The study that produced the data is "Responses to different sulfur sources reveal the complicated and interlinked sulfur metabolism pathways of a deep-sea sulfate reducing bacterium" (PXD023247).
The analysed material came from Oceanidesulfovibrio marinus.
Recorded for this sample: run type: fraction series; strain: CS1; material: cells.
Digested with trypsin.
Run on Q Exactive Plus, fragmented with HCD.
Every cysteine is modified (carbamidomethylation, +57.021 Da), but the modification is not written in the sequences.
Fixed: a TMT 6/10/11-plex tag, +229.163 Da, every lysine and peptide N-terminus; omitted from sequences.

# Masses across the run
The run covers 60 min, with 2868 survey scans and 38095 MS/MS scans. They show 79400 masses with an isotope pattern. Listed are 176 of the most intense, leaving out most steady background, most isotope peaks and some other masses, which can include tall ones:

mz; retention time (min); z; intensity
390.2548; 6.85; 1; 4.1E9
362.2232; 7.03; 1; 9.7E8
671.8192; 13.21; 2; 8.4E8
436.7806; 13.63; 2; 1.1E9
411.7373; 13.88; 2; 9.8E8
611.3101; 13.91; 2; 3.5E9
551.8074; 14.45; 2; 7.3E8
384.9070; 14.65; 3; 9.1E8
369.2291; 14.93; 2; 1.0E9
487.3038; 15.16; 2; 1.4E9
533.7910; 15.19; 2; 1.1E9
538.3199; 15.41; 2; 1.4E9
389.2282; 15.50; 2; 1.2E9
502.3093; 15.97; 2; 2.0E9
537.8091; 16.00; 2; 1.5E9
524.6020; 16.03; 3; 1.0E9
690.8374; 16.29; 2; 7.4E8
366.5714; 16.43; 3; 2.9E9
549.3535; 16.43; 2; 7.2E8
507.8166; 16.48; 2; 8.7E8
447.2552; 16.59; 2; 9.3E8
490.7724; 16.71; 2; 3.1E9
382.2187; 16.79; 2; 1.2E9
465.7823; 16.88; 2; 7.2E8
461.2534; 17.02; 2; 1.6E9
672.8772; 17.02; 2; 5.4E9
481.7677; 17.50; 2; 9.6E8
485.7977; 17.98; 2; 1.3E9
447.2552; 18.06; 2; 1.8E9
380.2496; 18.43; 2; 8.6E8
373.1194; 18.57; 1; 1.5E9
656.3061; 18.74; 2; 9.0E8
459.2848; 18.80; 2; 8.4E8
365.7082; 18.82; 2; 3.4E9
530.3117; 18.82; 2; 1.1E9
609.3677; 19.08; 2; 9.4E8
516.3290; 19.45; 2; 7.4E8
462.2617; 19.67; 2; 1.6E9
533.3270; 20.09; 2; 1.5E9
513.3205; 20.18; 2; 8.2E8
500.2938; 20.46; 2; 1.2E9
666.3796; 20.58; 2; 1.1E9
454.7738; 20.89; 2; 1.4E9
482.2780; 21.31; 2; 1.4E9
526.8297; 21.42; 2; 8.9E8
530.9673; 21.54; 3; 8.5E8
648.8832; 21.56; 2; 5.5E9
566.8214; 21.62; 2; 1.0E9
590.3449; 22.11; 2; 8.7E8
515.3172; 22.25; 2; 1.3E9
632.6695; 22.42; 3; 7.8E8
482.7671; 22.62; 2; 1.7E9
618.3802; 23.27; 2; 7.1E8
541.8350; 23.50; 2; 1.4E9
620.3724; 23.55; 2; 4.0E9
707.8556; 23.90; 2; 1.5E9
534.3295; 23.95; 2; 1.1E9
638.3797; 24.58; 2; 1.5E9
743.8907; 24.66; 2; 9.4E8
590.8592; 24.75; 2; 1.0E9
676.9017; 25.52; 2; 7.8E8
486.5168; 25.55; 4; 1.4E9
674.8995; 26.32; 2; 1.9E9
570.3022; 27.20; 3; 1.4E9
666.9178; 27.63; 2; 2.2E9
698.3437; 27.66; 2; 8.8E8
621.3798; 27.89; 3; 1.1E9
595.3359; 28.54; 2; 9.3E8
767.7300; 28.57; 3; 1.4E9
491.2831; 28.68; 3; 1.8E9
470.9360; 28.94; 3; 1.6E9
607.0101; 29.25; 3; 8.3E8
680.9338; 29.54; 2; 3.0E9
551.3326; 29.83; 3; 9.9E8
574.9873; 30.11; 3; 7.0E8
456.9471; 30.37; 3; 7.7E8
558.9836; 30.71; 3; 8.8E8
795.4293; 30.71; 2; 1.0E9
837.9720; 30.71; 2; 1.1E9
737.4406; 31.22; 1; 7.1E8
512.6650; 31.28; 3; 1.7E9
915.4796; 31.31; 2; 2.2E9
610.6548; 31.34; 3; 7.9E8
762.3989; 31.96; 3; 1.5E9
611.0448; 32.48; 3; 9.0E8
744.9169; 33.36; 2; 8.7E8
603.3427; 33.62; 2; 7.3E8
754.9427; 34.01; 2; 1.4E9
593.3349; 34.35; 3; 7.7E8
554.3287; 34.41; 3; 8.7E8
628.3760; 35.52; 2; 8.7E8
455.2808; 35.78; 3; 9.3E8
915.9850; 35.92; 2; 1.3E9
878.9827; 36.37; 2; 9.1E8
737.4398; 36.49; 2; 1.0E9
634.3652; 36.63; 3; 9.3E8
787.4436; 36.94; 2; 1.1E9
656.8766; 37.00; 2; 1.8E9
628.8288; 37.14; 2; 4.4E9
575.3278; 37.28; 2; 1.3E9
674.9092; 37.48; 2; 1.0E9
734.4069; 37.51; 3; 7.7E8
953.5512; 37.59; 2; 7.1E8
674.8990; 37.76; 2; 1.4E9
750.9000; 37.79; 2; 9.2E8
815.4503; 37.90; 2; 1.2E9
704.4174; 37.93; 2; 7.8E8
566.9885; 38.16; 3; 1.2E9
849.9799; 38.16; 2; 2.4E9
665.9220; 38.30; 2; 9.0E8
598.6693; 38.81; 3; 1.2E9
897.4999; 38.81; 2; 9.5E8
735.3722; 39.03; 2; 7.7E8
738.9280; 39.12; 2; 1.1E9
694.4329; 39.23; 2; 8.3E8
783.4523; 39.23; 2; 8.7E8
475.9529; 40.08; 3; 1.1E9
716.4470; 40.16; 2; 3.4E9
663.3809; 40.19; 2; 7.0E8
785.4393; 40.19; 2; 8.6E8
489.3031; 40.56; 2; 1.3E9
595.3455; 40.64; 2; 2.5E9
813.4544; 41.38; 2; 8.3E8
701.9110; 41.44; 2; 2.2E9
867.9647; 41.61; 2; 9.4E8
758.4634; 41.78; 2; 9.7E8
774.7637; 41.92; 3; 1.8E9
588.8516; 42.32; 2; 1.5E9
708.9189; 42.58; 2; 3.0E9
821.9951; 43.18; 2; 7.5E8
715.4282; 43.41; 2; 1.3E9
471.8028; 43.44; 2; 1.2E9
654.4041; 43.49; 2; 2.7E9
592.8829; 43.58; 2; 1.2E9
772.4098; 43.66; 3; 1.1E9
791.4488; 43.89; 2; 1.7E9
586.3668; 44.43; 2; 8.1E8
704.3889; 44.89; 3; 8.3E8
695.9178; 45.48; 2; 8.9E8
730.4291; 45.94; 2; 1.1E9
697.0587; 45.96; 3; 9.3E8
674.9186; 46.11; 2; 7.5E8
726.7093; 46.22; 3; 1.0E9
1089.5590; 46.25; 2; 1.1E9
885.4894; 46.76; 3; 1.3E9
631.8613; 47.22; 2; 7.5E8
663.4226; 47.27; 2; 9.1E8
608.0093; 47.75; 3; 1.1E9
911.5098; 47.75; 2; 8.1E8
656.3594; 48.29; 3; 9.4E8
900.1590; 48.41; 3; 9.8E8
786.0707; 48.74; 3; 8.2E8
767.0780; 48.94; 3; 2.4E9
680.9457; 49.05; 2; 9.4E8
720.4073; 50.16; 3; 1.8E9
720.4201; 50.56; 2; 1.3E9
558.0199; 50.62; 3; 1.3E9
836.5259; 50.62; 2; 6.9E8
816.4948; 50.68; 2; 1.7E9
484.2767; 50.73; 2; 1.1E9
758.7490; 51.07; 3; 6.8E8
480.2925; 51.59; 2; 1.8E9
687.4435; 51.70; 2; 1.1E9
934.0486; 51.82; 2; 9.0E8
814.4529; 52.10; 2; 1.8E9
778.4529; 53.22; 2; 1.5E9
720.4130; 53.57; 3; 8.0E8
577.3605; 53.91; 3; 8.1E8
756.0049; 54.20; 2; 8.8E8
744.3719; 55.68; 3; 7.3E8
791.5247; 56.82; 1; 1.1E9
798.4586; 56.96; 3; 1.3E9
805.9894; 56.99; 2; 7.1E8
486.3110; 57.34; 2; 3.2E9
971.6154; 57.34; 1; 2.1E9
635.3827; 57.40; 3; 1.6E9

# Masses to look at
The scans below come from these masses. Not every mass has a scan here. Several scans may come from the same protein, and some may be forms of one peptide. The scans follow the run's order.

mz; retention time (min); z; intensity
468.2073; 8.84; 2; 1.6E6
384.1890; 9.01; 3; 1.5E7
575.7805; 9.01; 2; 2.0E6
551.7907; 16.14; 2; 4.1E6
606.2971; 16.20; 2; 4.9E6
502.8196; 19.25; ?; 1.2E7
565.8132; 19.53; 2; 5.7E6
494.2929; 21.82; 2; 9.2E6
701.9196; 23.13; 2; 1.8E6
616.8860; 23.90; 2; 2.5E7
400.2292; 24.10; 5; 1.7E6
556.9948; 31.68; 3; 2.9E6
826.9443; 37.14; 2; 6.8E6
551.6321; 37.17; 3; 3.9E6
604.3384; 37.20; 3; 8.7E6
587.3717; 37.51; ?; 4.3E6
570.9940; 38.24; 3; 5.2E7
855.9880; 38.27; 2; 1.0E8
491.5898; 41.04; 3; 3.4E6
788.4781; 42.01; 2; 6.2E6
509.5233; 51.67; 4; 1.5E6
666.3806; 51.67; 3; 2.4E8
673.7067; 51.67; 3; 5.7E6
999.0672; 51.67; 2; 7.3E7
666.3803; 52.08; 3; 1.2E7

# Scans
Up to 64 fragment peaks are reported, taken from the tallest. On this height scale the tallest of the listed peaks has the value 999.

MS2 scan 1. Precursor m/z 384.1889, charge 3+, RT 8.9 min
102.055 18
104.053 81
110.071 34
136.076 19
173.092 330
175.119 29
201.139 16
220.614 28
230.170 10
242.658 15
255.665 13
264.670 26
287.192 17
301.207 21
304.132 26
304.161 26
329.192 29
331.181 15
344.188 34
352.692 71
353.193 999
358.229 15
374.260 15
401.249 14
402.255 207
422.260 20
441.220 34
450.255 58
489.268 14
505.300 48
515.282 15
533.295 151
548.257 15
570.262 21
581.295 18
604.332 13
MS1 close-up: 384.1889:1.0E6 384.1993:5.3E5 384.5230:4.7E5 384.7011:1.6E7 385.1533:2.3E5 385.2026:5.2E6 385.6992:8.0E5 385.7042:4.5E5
ID: GYMEHER, probability 90%
Assignments:
immonium E 102.055
immonium M 104.053
immonium H 110.071
immonium Y 136.076
y1+ 175.119
whole tag 230.170
b1+ 287.192
y2+ 304.161
a2+ 422.260
y3+ 441.220
b2+ 450.255
y4+ 570.262
b3+ 581.295

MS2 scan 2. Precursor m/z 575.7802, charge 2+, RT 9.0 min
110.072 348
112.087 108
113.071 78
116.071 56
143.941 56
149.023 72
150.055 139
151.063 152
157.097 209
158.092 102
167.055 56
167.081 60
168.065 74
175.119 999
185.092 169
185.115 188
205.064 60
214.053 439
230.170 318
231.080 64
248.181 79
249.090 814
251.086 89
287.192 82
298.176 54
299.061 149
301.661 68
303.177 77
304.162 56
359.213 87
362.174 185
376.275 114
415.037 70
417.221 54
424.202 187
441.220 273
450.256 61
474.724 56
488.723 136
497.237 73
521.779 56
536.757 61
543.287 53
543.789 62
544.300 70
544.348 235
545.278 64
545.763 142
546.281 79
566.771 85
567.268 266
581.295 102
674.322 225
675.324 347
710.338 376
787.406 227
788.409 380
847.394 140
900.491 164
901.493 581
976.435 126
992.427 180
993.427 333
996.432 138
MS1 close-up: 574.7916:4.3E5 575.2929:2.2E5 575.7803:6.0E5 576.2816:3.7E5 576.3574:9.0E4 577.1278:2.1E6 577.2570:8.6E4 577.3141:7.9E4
The same neutral mass as scan 1, in a different charge state and at about the same time. Recurring here: that scan's b1+, b2+, b3+, y1+, y2+ and y3+.
ID: GYMEHER, probability 99%
Assignments:
immonium H 110.072
immonium R-NH3 112.087
y1-NH3+ 158.092
y1+ 175.119
whole tag 230.170
b1+ 287.192
y2+ 304.162
b5++ 424.202
y3+ 441.220
b2+ 450.256
b6++ 488.723
parent-H2O++ 566.771
parent-NH3++ 567.268
b3+ 581.295
b4+ 710.338
b5+ 847.394
b6+ 976.435

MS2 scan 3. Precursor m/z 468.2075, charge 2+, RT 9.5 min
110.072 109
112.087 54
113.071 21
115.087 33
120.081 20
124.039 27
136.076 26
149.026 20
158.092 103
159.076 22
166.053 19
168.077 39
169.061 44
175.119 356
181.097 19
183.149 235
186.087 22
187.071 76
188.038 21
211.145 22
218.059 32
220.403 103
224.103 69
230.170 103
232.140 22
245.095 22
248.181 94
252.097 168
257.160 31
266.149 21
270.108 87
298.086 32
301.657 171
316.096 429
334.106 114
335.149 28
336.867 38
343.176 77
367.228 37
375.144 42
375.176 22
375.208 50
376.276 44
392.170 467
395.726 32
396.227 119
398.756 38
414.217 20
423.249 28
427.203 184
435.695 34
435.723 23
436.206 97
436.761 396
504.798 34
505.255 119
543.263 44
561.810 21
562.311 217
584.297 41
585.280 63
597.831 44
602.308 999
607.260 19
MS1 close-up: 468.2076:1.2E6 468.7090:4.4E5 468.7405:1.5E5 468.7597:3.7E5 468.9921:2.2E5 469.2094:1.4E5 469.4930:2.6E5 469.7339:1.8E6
ID: unknown

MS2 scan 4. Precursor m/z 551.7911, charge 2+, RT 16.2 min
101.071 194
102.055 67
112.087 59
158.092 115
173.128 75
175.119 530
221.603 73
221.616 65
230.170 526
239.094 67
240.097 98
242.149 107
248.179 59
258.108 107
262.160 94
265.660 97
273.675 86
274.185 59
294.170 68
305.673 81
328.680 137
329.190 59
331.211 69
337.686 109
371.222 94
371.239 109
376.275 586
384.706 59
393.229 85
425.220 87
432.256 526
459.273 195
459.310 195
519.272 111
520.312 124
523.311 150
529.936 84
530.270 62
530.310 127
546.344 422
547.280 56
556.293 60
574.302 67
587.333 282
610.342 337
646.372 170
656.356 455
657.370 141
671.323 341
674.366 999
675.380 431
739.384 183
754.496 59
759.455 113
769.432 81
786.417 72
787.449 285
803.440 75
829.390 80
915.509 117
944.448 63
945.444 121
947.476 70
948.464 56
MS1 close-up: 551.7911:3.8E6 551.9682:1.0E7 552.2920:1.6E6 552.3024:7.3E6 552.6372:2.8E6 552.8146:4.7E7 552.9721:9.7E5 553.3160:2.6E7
ID: YYN(+0.98)GTVR, probability 95%
Assignments:
immonium R-NH3 112.087
y1-NH3+ 158.092
y1+ 175.119
whole tag 230.170
y2+ 274.185
b1+ 393.229
y4+ 432.256
y5+ 547.280
b2+ 556.293
b3+ 671.323
b5+ 829.390

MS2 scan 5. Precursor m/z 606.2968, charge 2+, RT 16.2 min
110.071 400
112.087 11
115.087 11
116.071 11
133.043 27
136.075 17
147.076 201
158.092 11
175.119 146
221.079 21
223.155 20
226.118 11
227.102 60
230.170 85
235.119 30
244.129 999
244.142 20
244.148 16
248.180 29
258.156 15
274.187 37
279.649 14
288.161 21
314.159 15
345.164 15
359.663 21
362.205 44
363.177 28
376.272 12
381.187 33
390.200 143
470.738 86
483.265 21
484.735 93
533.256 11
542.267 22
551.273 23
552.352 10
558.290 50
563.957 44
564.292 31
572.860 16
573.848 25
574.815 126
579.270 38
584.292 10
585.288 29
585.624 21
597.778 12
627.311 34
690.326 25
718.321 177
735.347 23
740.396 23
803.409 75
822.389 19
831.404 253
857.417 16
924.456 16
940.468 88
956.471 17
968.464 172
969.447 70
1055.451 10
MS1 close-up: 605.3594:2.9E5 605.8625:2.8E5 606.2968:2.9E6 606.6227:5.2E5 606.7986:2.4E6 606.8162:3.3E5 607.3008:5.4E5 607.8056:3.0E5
ID: unassigned

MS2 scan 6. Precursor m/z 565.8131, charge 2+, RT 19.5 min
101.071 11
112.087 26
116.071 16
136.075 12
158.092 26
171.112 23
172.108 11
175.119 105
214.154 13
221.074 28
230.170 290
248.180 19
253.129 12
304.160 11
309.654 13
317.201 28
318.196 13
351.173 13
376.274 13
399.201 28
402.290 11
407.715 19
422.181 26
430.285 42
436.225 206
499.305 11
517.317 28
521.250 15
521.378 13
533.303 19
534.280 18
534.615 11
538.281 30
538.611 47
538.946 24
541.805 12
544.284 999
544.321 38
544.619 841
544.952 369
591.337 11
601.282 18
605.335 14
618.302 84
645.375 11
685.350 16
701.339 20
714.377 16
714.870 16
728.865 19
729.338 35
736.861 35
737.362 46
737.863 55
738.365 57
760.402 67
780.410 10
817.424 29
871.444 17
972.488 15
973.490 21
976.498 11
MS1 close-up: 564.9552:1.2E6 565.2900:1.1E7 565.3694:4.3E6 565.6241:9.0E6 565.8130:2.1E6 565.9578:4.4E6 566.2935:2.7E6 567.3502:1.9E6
ID: MANPAIER, probability 90%
Assignments:
immonium R-NH3 112.087
y1-NH3+ 158.092
y1+ 175.119
whole tag 230.170
y2+ 304.160
b5+ 714.377

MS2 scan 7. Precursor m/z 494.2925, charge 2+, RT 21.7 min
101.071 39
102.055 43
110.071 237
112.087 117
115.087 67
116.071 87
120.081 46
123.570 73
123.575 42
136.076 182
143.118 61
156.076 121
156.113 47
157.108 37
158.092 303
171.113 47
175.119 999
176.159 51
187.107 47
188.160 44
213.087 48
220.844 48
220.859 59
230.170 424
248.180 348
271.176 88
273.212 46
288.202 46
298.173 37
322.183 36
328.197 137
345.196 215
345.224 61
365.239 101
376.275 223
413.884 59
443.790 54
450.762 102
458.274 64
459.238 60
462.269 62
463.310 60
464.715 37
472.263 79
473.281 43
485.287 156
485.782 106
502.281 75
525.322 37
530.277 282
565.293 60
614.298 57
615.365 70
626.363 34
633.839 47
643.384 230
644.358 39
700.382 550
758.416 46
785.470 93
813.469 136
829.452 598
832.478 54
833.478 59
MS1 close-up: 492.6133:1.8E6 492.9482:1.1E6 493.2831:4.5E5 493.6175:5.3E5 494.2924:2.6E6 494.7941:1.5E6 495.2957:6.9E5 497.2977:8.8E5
ID: DNALGLR, probability 99%
Assignments:
immonium R-NH3 112.087
LG-CO internal 143.118
y1-H2O+ 157.108
y1-NH3+ 158.092
LG internal 171.113
y1+ 175.119
whole tag 230.170
y2-NH3+ 271.176
y2+ 288.202
y3-NH3+ 328.197
b1+ 345.196
y3+ 345.224
b2+ 459.238
parent-H2O++ 485.287
parent-NH3++ 485.782
a3+ 502.281
b3+ 530.277
y6-NH3+ 626.363
y6+ 643.384
b5+ 700.382
a6+ 785.470
b6+ 813.469

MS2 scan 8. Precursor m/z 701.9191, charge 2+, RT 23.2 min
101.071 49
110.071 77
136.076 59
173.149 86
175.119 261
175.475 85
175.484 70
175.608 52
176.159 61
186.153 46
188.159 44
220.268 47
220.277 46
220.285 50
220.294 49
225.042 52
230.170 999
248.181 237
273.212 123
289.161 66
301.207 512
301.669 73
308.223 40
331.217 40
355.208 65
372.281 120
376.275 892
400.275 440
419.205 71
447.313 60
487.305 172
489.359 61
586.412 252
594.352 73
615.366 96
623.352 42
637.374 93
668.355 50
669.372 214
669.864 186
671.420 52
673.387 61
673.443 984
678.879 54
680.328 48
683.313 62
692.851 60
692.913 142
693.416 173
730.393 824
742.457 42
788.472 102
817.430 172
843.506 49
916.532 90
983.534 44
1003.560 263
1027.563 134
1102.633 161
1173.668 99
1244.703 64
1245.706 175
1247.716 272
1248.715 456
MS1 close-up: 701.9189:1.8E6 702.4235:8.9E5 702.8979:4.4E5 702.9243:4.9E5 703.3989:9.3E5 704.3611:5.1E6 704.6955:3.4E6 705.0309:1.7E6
ID: AVSQDSPIK, probability 99%
Assignments:
immonium Q 101.071
whole tag 230.170
a1+ 273.212
b1+ 301.207
a2+ 372.281
y1+ 376.275
b2+ 400.275
b3+ 487.305
y2+ 489.359
y3+ 586.412
b4+ 615.366
y4+ 673.443
parent-H2O++ 692.913
parent-H2O++ iso1 693.416
b5+ 730.393
y5+ 788.472
b6+ 817.430
y6+ 916.532
y7+ 1003.560
b8+ 1027.563
y8+ 1102.633

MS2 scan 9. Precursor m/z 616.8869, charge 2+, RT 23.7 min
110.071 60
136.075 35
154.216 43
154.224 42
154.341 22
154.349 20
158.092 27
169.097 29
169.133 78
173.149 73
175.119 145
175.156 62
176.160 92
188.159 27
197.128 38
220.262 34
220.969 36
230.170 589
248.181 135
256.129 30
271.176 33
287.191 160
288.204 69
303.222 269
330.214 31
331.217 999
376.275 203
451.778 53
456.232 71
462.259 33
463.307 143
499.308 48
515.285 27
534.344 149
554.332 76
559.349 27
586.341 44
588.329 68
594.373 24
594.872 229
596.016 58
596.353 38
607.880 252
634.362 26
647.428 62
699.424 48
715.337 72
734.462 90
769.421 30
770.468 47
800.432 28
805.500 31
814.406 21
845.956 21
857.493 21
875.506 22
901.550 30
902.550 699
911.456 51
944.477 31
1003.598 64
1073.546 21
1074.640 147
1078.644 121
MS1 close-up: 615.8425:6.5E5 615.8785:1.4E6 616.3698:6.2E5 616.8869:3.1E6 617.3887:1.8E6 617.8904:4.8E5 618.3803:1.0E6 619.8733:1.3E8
ID: TPASLASK, probability 99%
Assignments:
PA internal 169.097
whole tag 230.170
PAS internal 256.129
a1+ 303.222
b1+ 331.217
y1+ 376.275
y7++ 451.778
y2+ 463.307
b3+ 499.308
y3+ 534.344
b4+ 586.341
parent-H2O++ 607.880
y4+ 647.428
b5+ 699.424
y5+ 734.462
b6+ 770.468
y6+ 805.500
b7+ 857.493
y7+ 902.550

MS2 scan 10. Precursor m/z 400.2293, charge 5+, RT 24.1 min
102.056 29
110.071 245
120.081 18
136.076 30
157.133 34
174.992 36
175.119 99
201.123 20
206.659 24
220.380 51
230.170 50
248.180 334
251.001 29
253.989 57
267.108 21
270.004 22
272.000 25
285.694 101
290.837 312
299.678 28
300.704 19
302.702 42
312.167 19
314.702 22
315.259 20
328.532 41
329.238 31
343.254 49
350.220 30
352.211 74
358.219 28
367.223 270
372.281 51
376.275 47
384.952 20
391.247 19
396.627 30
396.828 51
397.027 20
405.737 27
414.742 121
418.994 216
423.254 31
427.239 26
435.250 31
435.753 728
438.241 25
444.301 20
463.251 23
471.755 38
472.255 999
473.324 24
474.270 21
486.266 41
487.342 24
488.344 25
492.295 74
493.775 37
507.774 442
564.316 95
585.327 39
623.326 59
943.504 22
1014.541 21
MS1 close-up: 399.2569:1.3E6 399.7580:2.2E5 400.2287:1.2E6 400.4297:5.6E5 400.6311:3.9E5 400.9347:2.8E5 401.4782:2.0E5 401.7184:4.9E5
ID: LVADELLADQGNALGIR, probability 75%; anything else, probability 25%
Assignments:
immonium E 102.056
y1+ 175.119
whole tag 230.170
a1+ 315.259
b1+ 343.254
parent-NH3^5 396.828
parent-NH3^5 iso1 397.027
y8++ 414.742
y9-H2O++ 463.251
y9++ 472.255
y10++ 507.774
y11++ 564.316
y9+ 943.504
y10+ 1014.541

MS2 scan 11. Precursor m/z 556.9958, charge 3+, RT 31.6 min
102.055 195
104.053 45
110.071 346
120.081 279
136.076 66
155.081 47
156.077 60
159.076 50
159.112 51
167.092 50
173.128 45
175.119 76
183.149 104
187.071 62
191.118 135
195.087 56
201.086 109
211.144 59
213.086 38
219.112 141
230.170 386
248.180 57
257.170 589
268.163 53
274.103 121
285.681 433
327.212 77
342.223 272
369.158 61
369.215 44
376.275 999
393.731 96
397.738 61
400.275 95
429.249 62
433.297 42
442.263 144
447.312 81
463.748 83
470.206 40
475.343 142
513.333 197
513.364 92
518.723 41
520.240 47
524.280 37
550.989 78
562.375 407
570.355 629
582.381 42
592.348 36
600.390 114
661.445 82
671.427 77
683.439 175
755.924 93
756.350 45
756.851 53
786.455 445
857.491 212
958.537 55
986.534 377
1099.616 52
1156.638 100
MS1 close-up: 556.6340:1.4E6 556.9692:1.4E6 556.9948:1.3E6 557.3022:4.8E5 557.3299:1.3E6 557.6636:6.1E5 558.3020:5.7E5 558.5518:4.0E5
ID: GLISADAELGHK, probability 99%
Assignments:
immonium E 102.055
immonium H 110.071
SA internal 159.076
GH-CO internal 167.092
AD internal 187.071
GH internal 195.087
AE internal 201.086
whole tag 230.170
y2++ 257.170
SAD internal 274.103
y3++ 285.681
y4++ 342.223
y1+ 376.275
y5-H2O++ 397.738
b2+ 400.275
y6++ 442.263
y2+ 513.333
b3+ 513.364
parent-H2O+++ 550.989
y3+ 570.355
b4-H2O+ 582.381
b4+ 600.390
b5+ 671.427
y4+ 683.439
b6+ 786.455
b7+ 857.491
a8+ 958.537
b8+ 986.534
b9+ 1099.616
b10+ 1156.638

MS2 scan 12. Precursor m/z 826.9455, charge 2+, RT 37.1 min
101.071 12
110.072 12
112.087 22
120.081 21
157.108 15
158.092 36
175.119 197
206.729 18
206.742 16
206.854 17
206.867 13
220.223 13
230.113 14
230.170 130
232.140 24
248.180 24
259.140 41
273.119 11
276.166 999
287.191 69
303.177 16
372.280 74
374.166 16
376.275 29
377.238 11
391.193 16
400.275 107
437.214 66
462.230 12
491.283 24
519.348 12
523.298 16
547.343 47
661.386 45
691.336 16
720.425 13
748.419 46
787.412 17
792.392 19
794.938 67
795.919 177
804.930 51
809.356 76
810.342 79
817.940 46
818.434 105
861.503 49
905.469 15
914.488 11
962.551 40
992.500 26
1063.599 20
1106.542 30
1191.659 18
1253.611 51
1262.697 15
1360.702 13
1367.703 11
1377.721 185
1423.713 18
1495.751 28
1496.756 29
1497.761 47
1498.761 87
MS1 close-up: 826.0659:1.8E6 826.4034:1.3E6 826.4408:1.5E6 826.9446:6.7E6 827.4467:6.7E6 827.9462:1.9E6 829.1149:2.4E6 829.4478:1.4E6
ID: GIFNSLTTQADTR, probability 99%
Assignments:
immonium Q 101.071
immonium R-NH3 112.087
immonium F 120.081
y1-H2O+ 157.108
y1-NH3+ 158.092
y1+ 175.119
TQ internal 230.113
whole tag 230.170
y2-NH3+ 259.140
y2+ 276.166
b1+ 287.191
a2+ 372.280
y3-NH3+ 374.166
y3+ 391.193
b2+ 400.275
y4+ 462.230
a3+ 519.348
b3+ 547.343
b4+ 661.386
y6+ 691.336
a5+ 720.425
b5+ 748.419
parent-H2O++ 817.940
parent-NH3++ 818.434
b6+ 861.503
y8+ 905.469
b7+ 962.551
y9+ 992.500
b8+ 1063.599
y10+ 1106.542
b9+ 1191.659
y11+ 1253.611
b10+ 1262.697
b11-NH3+ 1360.702
b11+ 1377.721

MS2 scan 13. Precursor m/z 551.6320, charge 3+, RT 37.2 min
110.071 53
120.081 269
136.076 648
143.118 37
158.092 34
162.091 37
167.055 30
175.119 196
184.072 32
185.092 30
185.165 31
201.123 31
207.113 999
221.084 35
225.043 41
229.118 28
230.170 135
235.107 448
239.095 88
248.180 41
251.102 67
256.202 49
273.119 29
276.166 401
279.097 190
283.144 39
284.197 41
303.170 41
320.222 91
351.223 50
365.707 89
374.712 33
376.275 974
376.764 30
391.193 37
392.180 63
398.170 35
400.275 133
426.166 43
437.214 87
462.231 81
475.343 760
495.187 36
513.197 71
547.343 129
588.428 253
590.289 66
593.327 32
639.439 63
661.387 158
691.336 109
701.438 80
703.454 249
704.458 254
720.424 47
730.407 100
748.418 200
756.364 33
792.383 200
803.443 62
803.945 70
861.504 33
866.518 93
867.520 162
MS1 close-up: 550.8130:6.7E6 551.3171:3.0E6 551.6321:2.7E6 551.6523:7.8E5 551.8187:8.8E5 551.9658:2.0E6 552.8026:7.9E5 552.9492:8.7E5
The same neutral mass as scan 12, at another charge and at about the same time. The peaks in common include that scan's b4+, b5+, b6+, y1+, y2+, y3+, y4+ and y6+.
ID: GIFNSLTTQADTR, probability 99%
Assignments:
immonium F 120.081
y1-NH3+ 158.092
y1+ 175.119
whole tag 230.170
y2+ 276.166
y3+ 391.193
b2+ 400.275
y4+ 462.231
b3+ 547.343
y5+ 590.289
b4+ 661.387
y6+ 691.336
a5+ 720.424
b5-H2O+ 730.407
b5+ 748.418
y7+ 792.383
b6+ 861.504

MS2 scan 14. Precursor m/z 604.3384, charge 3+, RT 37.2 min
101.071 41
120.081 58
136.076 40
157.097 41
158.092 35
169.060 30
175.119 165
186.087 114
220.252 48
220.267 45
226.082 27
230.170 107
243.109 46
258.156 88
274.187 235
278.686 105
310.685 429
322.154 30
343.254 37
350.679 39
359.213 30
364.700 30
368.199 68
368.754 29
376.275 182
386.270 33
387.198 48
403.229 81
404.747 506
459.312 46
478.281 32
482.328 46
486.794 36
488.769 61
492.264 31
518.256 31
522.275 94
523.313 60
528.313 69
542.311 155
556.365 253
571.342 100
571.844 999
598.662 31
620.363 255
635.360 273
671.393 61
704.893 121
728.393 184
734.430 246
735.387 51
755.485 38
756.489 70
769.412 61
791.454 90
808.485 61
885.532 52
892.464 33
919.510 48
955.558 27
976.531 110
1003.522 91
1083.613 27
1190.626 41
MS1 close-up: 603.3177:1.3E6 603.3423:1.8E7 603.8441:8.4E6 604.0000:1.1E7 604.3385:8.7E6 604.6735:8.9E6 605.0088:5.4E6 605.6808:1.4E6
ID: RLPPDFQPLDEVR, probability 99%
Assignments:
immonium Q 101.071
immonium F 120.081
y1-NH3+ 158.092
y1+ 175.119
whole tag 230.170
y2+ 274.187
y6++ 364.700
b1+ 386.270
y3+ 403.229
b5++ 404.747
b6++ 478.281
b2-NH3+ 482.328
y4+ 518.256
b7++ 542.311
parent-NH3+++ 598.662
b10++ 704.893
y6+ 728.393
b11++ 769.412
b5-NH3+ 791.454
b5+ 808.485
b6+ 955.558
y8+ 1003.522
b7+ 1083.613
Probably co-isolated: EYLVGQGVDPM(+15.99)K/3 at m/z 604.00, with y1+ 376.275, b2+ 522.275, y2+ 523.313, y3+ 620.363, b3+ 635.360, b4+ 734.430, y4+ 735.387, b6+ 919.510, b7+ 976.531, b9+ 1190.626

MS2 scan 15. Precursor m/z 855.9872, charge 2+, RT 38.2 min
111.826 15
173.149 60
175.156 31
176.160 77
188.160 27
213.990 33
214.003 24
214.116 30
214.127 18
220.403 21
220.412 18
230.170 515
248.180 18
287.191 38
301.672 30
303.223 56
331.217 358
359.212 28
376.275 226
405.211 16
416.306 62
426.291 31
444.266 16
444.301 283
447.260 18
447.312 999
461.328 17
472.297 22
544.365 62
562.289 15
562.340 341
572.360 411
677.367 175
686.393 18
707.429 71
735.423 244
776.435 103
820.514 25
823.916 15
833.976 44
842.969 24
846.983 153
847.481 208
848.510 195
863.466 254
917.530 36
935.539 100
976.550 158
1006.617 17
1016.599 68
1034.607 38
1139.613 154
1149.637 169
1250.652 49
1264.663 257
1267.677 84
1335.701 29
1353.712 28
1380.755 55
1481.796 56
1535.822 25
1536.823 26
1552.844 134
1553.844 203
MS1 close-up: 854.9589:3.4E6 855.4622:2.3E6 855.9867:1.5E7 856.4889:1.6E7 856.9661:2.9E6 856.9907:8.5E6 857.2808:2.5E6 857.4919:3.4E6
ID: TLQYLSVDDAK, probability 99%
Assignments:
whole tag 230.170
a1+ 303.223
b1+ 331.217
y1+ 376.275
LQY internal 405.211
a2+ 416.306
b2-H2O+ 426.291
b2+ 444.301
y2+ 447.312
a3+ 544.365
y3+ 562.340
b3+ 572.360
y4+ 677.367
a4+ 707.429
b4+ 735.423
y5+ 776.435
a5+ 820.514
parent-H2O++ 846.983
parent-NH3++ 847.481
b5+ 848.510
y6+ 863.466
b6-H2O+ 917.530
b6+ 935.539
y7+ 976.550
a7+ 1006.617
b7-H2O+ 1016.599
b7+ 1034.607
y8+ 1139.613
b8+ 1149.637
y9-NH3+ 1250.652
b9+ 1264.663
y9+ 1267.677
b10+ 1335.701
y10+ 1380.755

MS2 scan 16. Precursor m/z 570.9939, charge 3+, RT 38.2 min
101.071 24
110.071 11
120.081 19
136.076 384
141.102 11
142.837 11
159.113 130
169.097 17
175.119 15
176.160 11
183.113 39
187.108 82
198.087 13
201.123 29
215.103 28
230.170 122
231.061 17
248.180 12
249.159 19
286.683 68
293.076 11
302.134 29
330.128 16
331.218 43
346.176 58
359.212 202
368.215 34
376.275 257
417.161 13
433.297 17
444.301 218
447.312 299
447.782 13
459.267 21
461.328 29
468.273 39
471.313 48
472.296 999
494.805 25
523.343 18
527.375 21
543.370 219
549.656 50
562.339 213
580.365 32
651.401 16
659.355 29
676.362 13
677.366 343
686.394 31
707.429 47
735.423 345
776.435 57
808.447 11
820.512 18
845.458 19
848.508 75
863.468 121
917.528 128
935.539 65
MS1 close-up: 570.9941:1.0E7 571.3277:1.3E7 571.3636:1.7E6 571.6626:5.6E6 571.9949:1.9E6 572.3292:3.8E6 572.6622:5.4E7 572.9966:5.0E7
The same neutral mass as scan 15, at another charge and at about the same time. Recurring here: scan 15's b5+, b6+, y1+, y2+, y3+, y4+, y5+ and y6+.
ID: TLQYLSVDDAK, probability 99%
Assignments:
immonium Q 101.071
immonium Y 136.076
SV-CO internal 159.113
SV-H2O internal 169.097
LS-H2O internal 183.113
SV internal 187.108
LS internal 201.123
VD internal 215.103
whole tag 230.170
DD internal 231.061
SVD internal 302.134
VDD internal 330.128
b1+ 331.218
y1+ 376.275
SVDD internal 417.161
b2+ 444.301
y2+ 447.312
y3+ 562.339
y4-H2O+ 659.355
y4+ 677.366
a4+ 707.429
b4+ 735.423
y5+ 776.435
a5+ 820.512
y6-H2O+ 845.458
b5+ 848.508
y6+ 863.468
b6-H2O+ 917.528
b6+ 935.539

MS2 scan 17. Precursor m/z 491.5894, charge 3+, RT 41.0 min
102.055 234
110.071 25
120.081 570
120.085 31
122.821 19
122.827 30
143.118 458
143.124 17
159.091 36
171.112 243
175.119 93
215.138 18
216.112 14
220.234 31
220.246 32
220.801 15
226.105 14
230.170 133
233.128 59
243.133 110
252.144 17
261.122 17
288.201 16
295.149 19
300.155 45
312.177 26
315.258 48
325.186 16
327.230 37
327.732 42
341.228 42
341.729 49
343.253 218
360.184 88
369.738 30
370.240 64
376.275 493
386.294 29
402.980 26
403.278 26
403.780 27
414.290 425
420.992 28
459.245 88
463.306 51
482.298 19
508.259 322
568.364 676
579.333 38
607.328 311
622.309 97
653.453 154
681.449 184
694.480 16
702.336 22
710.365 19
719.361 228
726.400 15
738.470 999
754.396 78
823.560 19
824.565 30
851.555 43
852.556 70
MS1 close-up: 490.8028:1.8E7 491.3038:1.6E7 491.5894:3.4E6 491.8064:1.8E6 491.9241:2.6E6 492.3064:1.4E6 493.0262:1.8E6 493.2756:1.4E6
ID: YDVFPYFHR, probability 99%
Assignments:
immonium H 110.071
immonium F 120.081
y1+ 175.119
whole tag 230.170
y2-NH3+ 295.149
y2+ 312.177
y5++ 360.184
y3+ 459.245
b2+ 508.259
a3+ 579.333
b3+ 607.328
y4+ 622.309
y5-NH3+ 702.336
y5+ 719.361
a4+ 726.400
b4+ 754.396

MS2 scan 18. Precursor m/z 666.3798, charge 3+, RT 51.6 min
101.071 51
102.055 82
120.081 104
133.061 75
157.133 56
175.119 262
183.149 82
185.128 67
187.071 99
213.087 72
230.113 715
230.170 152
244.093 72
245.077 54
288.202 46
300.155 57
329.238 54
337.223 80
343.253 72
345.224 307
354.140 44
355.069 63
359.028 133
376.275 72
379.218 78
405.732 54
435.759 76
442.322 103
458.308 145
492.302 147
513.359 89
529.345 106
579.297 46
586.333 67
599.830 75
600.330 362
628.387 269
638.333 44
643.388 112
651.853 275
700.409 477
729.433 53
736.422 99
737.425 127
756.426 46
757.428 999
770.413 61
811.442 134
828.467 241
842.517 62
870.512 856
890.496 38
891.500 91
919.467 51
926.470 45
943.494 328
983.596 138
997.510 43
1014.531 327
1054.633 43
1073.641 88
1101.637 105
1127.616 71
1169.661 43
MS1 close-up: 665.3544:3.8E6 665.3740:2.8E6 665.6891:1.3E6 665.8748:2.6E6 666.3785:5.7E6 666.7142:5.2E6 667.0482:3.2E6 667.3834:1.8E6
ID: LVADELLADQGNALGIR, probability 99%
Assignments:
immonium Q 101.071
immonium E 102.055
LA-CO internal 157.133
y1+ 175.119
LA internal 185.128
AD internal 187.071
whole tag 230.170
DQ internal 244.093
DE internal 245.077
y2+ 288.202
LAD internal 300.155
b1+ 343.253
y3+ 345.224
b2+ 442.322
y4+ 458.308
b3+ 513.359
y5+ 529.345
b4+ 628.387
y6+ 643.388
y7+ 700.409
a5+ 729.433
b5+ 757.428
y8-NH3+ 811.442
y8+ 828.467
a6+ 842.517
b6+ 870.512
y9-NH3+ 926.470
y9+ 943.494
b7+ 983.596
y10-NH3+ 997.510
y10+ 1014.531
b8+ 1054.633
y11+ 1127.616
b9+ 1169.661

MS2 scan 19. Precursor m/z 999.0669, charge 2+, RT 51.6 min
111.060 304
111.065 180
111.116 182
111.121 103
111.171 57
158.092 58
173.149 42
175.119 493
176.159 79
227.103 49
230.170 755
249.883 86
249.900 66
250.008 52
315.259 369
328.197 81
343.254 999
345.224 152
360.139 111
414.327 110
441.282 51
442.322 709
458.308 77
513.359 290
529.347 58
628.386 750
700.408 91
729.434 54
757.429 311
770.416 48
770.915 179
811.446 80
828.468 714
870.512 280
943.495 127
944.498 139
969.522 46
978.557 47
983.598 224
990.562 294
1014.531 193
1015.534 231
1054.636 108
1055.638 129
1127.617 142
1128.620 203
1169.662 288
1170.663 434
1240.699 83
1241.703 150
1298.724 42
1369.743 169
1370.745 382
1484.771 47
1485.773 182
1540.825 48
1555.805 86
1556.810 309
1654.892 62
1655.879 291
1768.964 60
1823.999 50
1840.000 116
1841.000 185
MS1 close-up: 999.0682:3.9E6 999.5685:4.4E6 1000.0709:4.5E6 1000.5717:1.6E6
The same neutral mass as scan 18, at another charge and at about the same time. The peaks in common include that scan's y3+, y4+, y5+, y7+, y8+, y9+, y10+ and y11+.
ID: LVADELLADQGNALGIR, probability 99%
Assignments:
y1-NH3+ 158.092
y1+ 175.119
whole tag 230.170
a1+ 315.259
y3-NH3+ 328.197
b1+ 343.254
y3+ 345.224
a2+ 414.327
y4-NH3+ 441.282
b2+ 442.322
y4+ 458.308
b3+ 513.359
y5+ 529.347
b4+ 628.386
y7+ 700.408
a5+ 729.434
b5+ 757.429
y8-NH3+ 811.446
y8+ 828.468
b6+ 870.512
y9+ 943.495
y9+ iso1 944.498
b7+ 983.598
y10+ 1014.531
y10+ iso1 1015.534
b8+ 1054.636
b8+ iso1 1055.638
y11+ 1127.617
b9+ 1169.662
y12+ 1240.699
y13+ 1369.743
y14+ 1484.771
y15+ 1555.805

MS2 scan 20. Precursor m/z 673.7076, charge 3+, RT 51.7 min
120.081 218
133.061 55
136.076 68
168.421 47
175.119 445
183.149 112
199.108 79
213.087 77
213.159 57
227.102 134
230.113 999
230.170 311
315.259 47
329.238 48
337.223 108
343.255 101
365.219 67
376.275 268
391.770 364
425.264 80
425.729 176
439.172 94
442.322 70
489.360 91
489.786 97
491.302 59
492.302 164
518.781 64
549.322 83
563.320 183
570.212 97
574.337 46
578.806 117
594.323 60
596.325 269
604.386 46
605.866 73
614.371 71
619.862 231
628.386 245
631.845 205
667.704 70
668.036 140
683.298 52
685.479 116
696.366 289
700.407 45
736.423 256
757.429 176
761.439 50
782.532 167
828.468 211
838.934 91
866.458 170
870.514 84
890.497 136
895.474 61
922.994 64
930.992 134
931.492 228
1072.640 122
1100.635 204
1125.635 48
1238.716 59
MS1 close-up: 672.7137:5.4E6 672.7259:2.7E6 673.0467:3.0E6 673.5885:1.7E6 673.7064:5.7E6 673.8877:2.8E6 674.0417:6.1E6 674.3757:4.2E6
Against scan 19, the neutral mass is about 21.98 Da heavier. Recurring here: scan 19's b1+, b2+, b4+, b5+, b6+, y1+, y7+ and y8+.
ID: LVADELLADQGNALGIR with a sodium ion in place of a proton (+21.982 Da); the site is not settled, probability 90%
Assignments:
y1+ 175.119
whole tag 230.170
a1+ 315.259
b1+ 343.255
b2+ 442.322
b4+ 628.386
y12++ 631.845
parent-H2O+++ 667.704
parent-NH3+++ 668.036
y13++ 696.366
y7+ 700.407
b5+ 757.429
y8+ 828.468
y16++ 838.934
b6+ 870.514

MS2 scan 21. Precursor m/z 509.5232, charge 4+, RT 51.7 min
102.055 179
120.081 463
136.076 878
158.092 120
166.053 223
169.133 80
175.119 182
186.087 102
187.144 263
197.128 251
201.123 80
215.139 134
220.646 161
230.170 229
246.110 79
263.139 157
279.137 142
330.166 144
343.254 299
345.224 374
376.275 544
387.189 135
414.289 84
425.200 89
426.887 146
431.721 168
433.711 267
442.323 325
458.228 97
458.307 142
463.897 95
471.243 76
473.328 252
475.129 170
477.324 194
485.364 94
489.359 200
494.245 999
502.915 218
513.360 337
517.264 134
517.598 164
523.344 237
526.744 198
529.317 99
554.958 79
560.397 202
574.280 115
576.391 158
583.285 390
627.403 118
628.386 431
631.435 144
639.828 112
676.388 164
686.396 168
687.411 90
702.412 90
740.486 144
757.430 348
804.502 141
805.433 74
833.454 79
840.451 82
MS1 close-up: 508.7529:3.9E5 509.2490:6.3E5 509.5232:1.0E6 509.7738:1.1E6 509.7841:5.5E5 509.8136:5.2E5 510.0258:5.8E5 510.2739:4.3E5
Compared with scan 19, this peptide measures about 37.94 Da heavier. Recurring here: that scan's b1+, b2+, b3+, b4+, b5+, y1+, y3+ and y4+.
ID: LVADELLADQGNALGIR with a calcium ion in place of two protons (+37.947 Da); the site is not settled, probability 90%
Assignments:
immonium E 102.055
y1-NH3+ 158.092
y1+ 175.119
whole tag 230.170
b1+ 343.254
y3+ 345.224
b2+ 442.323
y4+ 458.307
DELL internal 471.243
a3+ 485.364
b3+ 513.360
y10++ 526.744
y11-H2O++ 574.280
y11++ 583.285
b4+ 628.386
y12++ 639.828
b5+ 757.430

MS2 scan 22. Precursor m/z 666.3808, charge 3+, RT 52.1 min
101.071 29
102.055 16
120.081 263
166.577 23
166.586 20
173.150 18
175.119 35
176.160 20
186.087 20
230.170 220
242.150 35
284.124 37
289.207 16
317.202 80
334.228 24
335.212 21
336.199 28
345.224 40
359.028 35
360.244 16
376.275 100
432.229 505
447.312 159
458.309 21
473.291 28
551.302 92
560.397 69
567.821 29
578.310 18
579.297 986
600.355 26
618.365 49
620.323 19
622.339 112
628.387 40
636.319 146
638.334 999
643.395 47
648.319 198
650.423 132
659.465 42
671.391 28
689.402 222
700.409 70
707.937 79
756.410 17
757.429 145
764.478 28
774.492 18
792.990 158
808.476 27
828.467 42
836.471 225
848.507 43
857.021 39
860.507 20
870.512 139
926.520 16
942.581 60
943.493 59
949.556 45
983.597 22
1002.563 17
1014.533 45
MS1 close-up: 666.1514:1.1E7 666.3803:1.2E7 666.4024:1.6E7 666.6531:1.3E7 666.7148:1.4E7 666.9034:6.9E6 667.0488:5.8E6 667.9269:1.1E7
The same neutral mass as scan 19, at another charge and at about the same time. Shared peaks include that scan's b7+, y1+, y3+, y4+, y7+, y8+, y9+ and y10+.
ID: LVADELLADQGNALGIR, probability 90%
Assignments:
immonium Q 101.071
immonium E 102.055
y1+ 175.119
whole tag 230.170
y3+ 345.224
y4+ 458.309
b4+ 628.387
y6+ 643.395
y7+ 700.409
b5+ 757.429
y8+ 828.467
b6+ 870.512
y9+ 943.493
b7+ 983.597
y10+ 1014.533
Probably co-isolated: TLSSAFLQGIDKPADVLAK/4 at m/z 666.15, with y1+ 376.275, y2+ 447.312, y3+ 560.397, b4+ 618.365, y4+ 659.465, b5+ 689.402, y5+ 774.492, b6+ 836.471, y7+ 942.581, b7+ 949.556

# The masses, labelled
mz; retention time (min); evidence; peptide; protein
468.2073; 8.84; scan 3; unknown; -
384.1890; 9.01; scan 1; GYMEHER; LemA family protein (A0A6P1ZCA9)
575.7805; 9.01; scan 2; GYMEHER; LemA family protein (A0A6P1ZCA9)
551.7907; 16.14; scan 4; YYN(+0.98)GTVR; LemA family protein (A0A6P1ZCA9)
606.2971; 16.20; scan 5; unknown; -
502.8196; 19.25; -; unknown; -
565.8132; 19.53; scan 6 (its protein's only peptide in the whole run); MANPAIER; Sigma-54-dependent Fis family transcriptional regulator (A0A6P1ZEE8) (rests on one peptide)
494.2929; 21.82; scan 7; DNALGLR; Chemotaxis protein CheA (A0A6P1ZHJ7)
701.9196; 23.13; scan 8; AVSQDSPIK; Tetratricopeptide repeat-containing protein (A0ABX6NJ99)
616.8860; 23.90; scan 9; TPASLASK; Periplasmic chaperone PpiD (A0A6P1ZM27)
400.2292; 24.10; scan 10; LVADELLADQGNALGIR (uncertain); Periplasmic chaperone PpiD (A0A6P1ZM27), if the peptide is right
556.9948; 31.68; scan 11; GLISADAELGHK; Chemotaxis protein CheA (A0A6P1ZHJ7)
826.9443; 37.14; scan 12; GIFNSLTTQADTR; Tetratricopeptide repeat-containing protein (A0ABX6NJ99)
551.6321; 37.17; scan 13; GIFNSLTTQADTR; Tetratricopeptide repeat-containing protein (A0ABX6NJ99)
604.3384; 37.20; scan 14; RLPPDFQPLDEVR; Periplasmic chaperone PpiD (A0A6P1ZM27)
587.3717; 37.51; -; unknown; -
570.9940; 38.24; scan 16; TLQYLSVDDAK; Periplasmic chaperone PpiD (A0A6P1ZM27)
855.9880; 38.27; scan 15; TLQYLSVDDAK; Periplasmic chaperone PpiD (A0A6P1ZM27)
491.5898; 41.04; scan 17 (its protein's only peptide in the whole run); YDVFPYFHR; HAD family phosphatase (A0ABX6NIT7) (rests on one peptide)
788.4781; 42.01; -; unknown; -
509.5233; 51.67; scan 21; LVADELLADQGNALGIR with a calcium ion in place of two protons (+37.947 Da) (unlocalised); Periplasmic chaperone PpiD (A0A6P1ZM27)
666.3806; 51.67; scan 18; LVADELLADQGNALGIR; Periplasmic chaperone PpiD (A0A6P1ZM27)
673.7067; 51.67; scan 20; LVADELLADQGNALGIR, carrying a sodium ion in place of a proton (+21.982 Da) at an undetermined site; Periplasmic chaperone PpiD (A0A6P1ZM27)
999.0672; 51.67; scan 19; LVADELLADQGNALGIR; Periplasmic chaperone PpiD (A0A6P1ZM27)
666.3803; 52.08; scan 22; LVADELLADQGNALGIR; Periplasmic chaperone PpiD (A0A6P1ZM27)

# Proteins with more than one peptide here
- Scans 1, 2 and 4: 2 peptides of LemA family protein (DQK91_17730, A0A6P1ZCA9). These scans cover residues 56-62 and 137-143 of its 184 residues.
- Scans 7 and 11: 2 peptides of Chemotaxis protein CheA (DQK91_11015, A0A6P1ZHJ7). These scans cover residues 361-367 and 480-491 of its 697 residues.
- Scans 8, 12 and 13: 2 peptides of Tetratricopeptide repeat-containing protein (E8L03_15715, A0ABX6NJ99). These scans cover residues 325-333 and 415-427 of its 490 residues.
- Scans 9, 14, 15, 16, 18, 19, 20, 21 and 22: 4 peptides of Periplasmic chaperone PpiD (DQK91_00200, A0A6P1ZM27). These scans cover residues 90-106, 188-198, 235-242 and 476-488 of its 630 residues. Scan 10 may belong here too.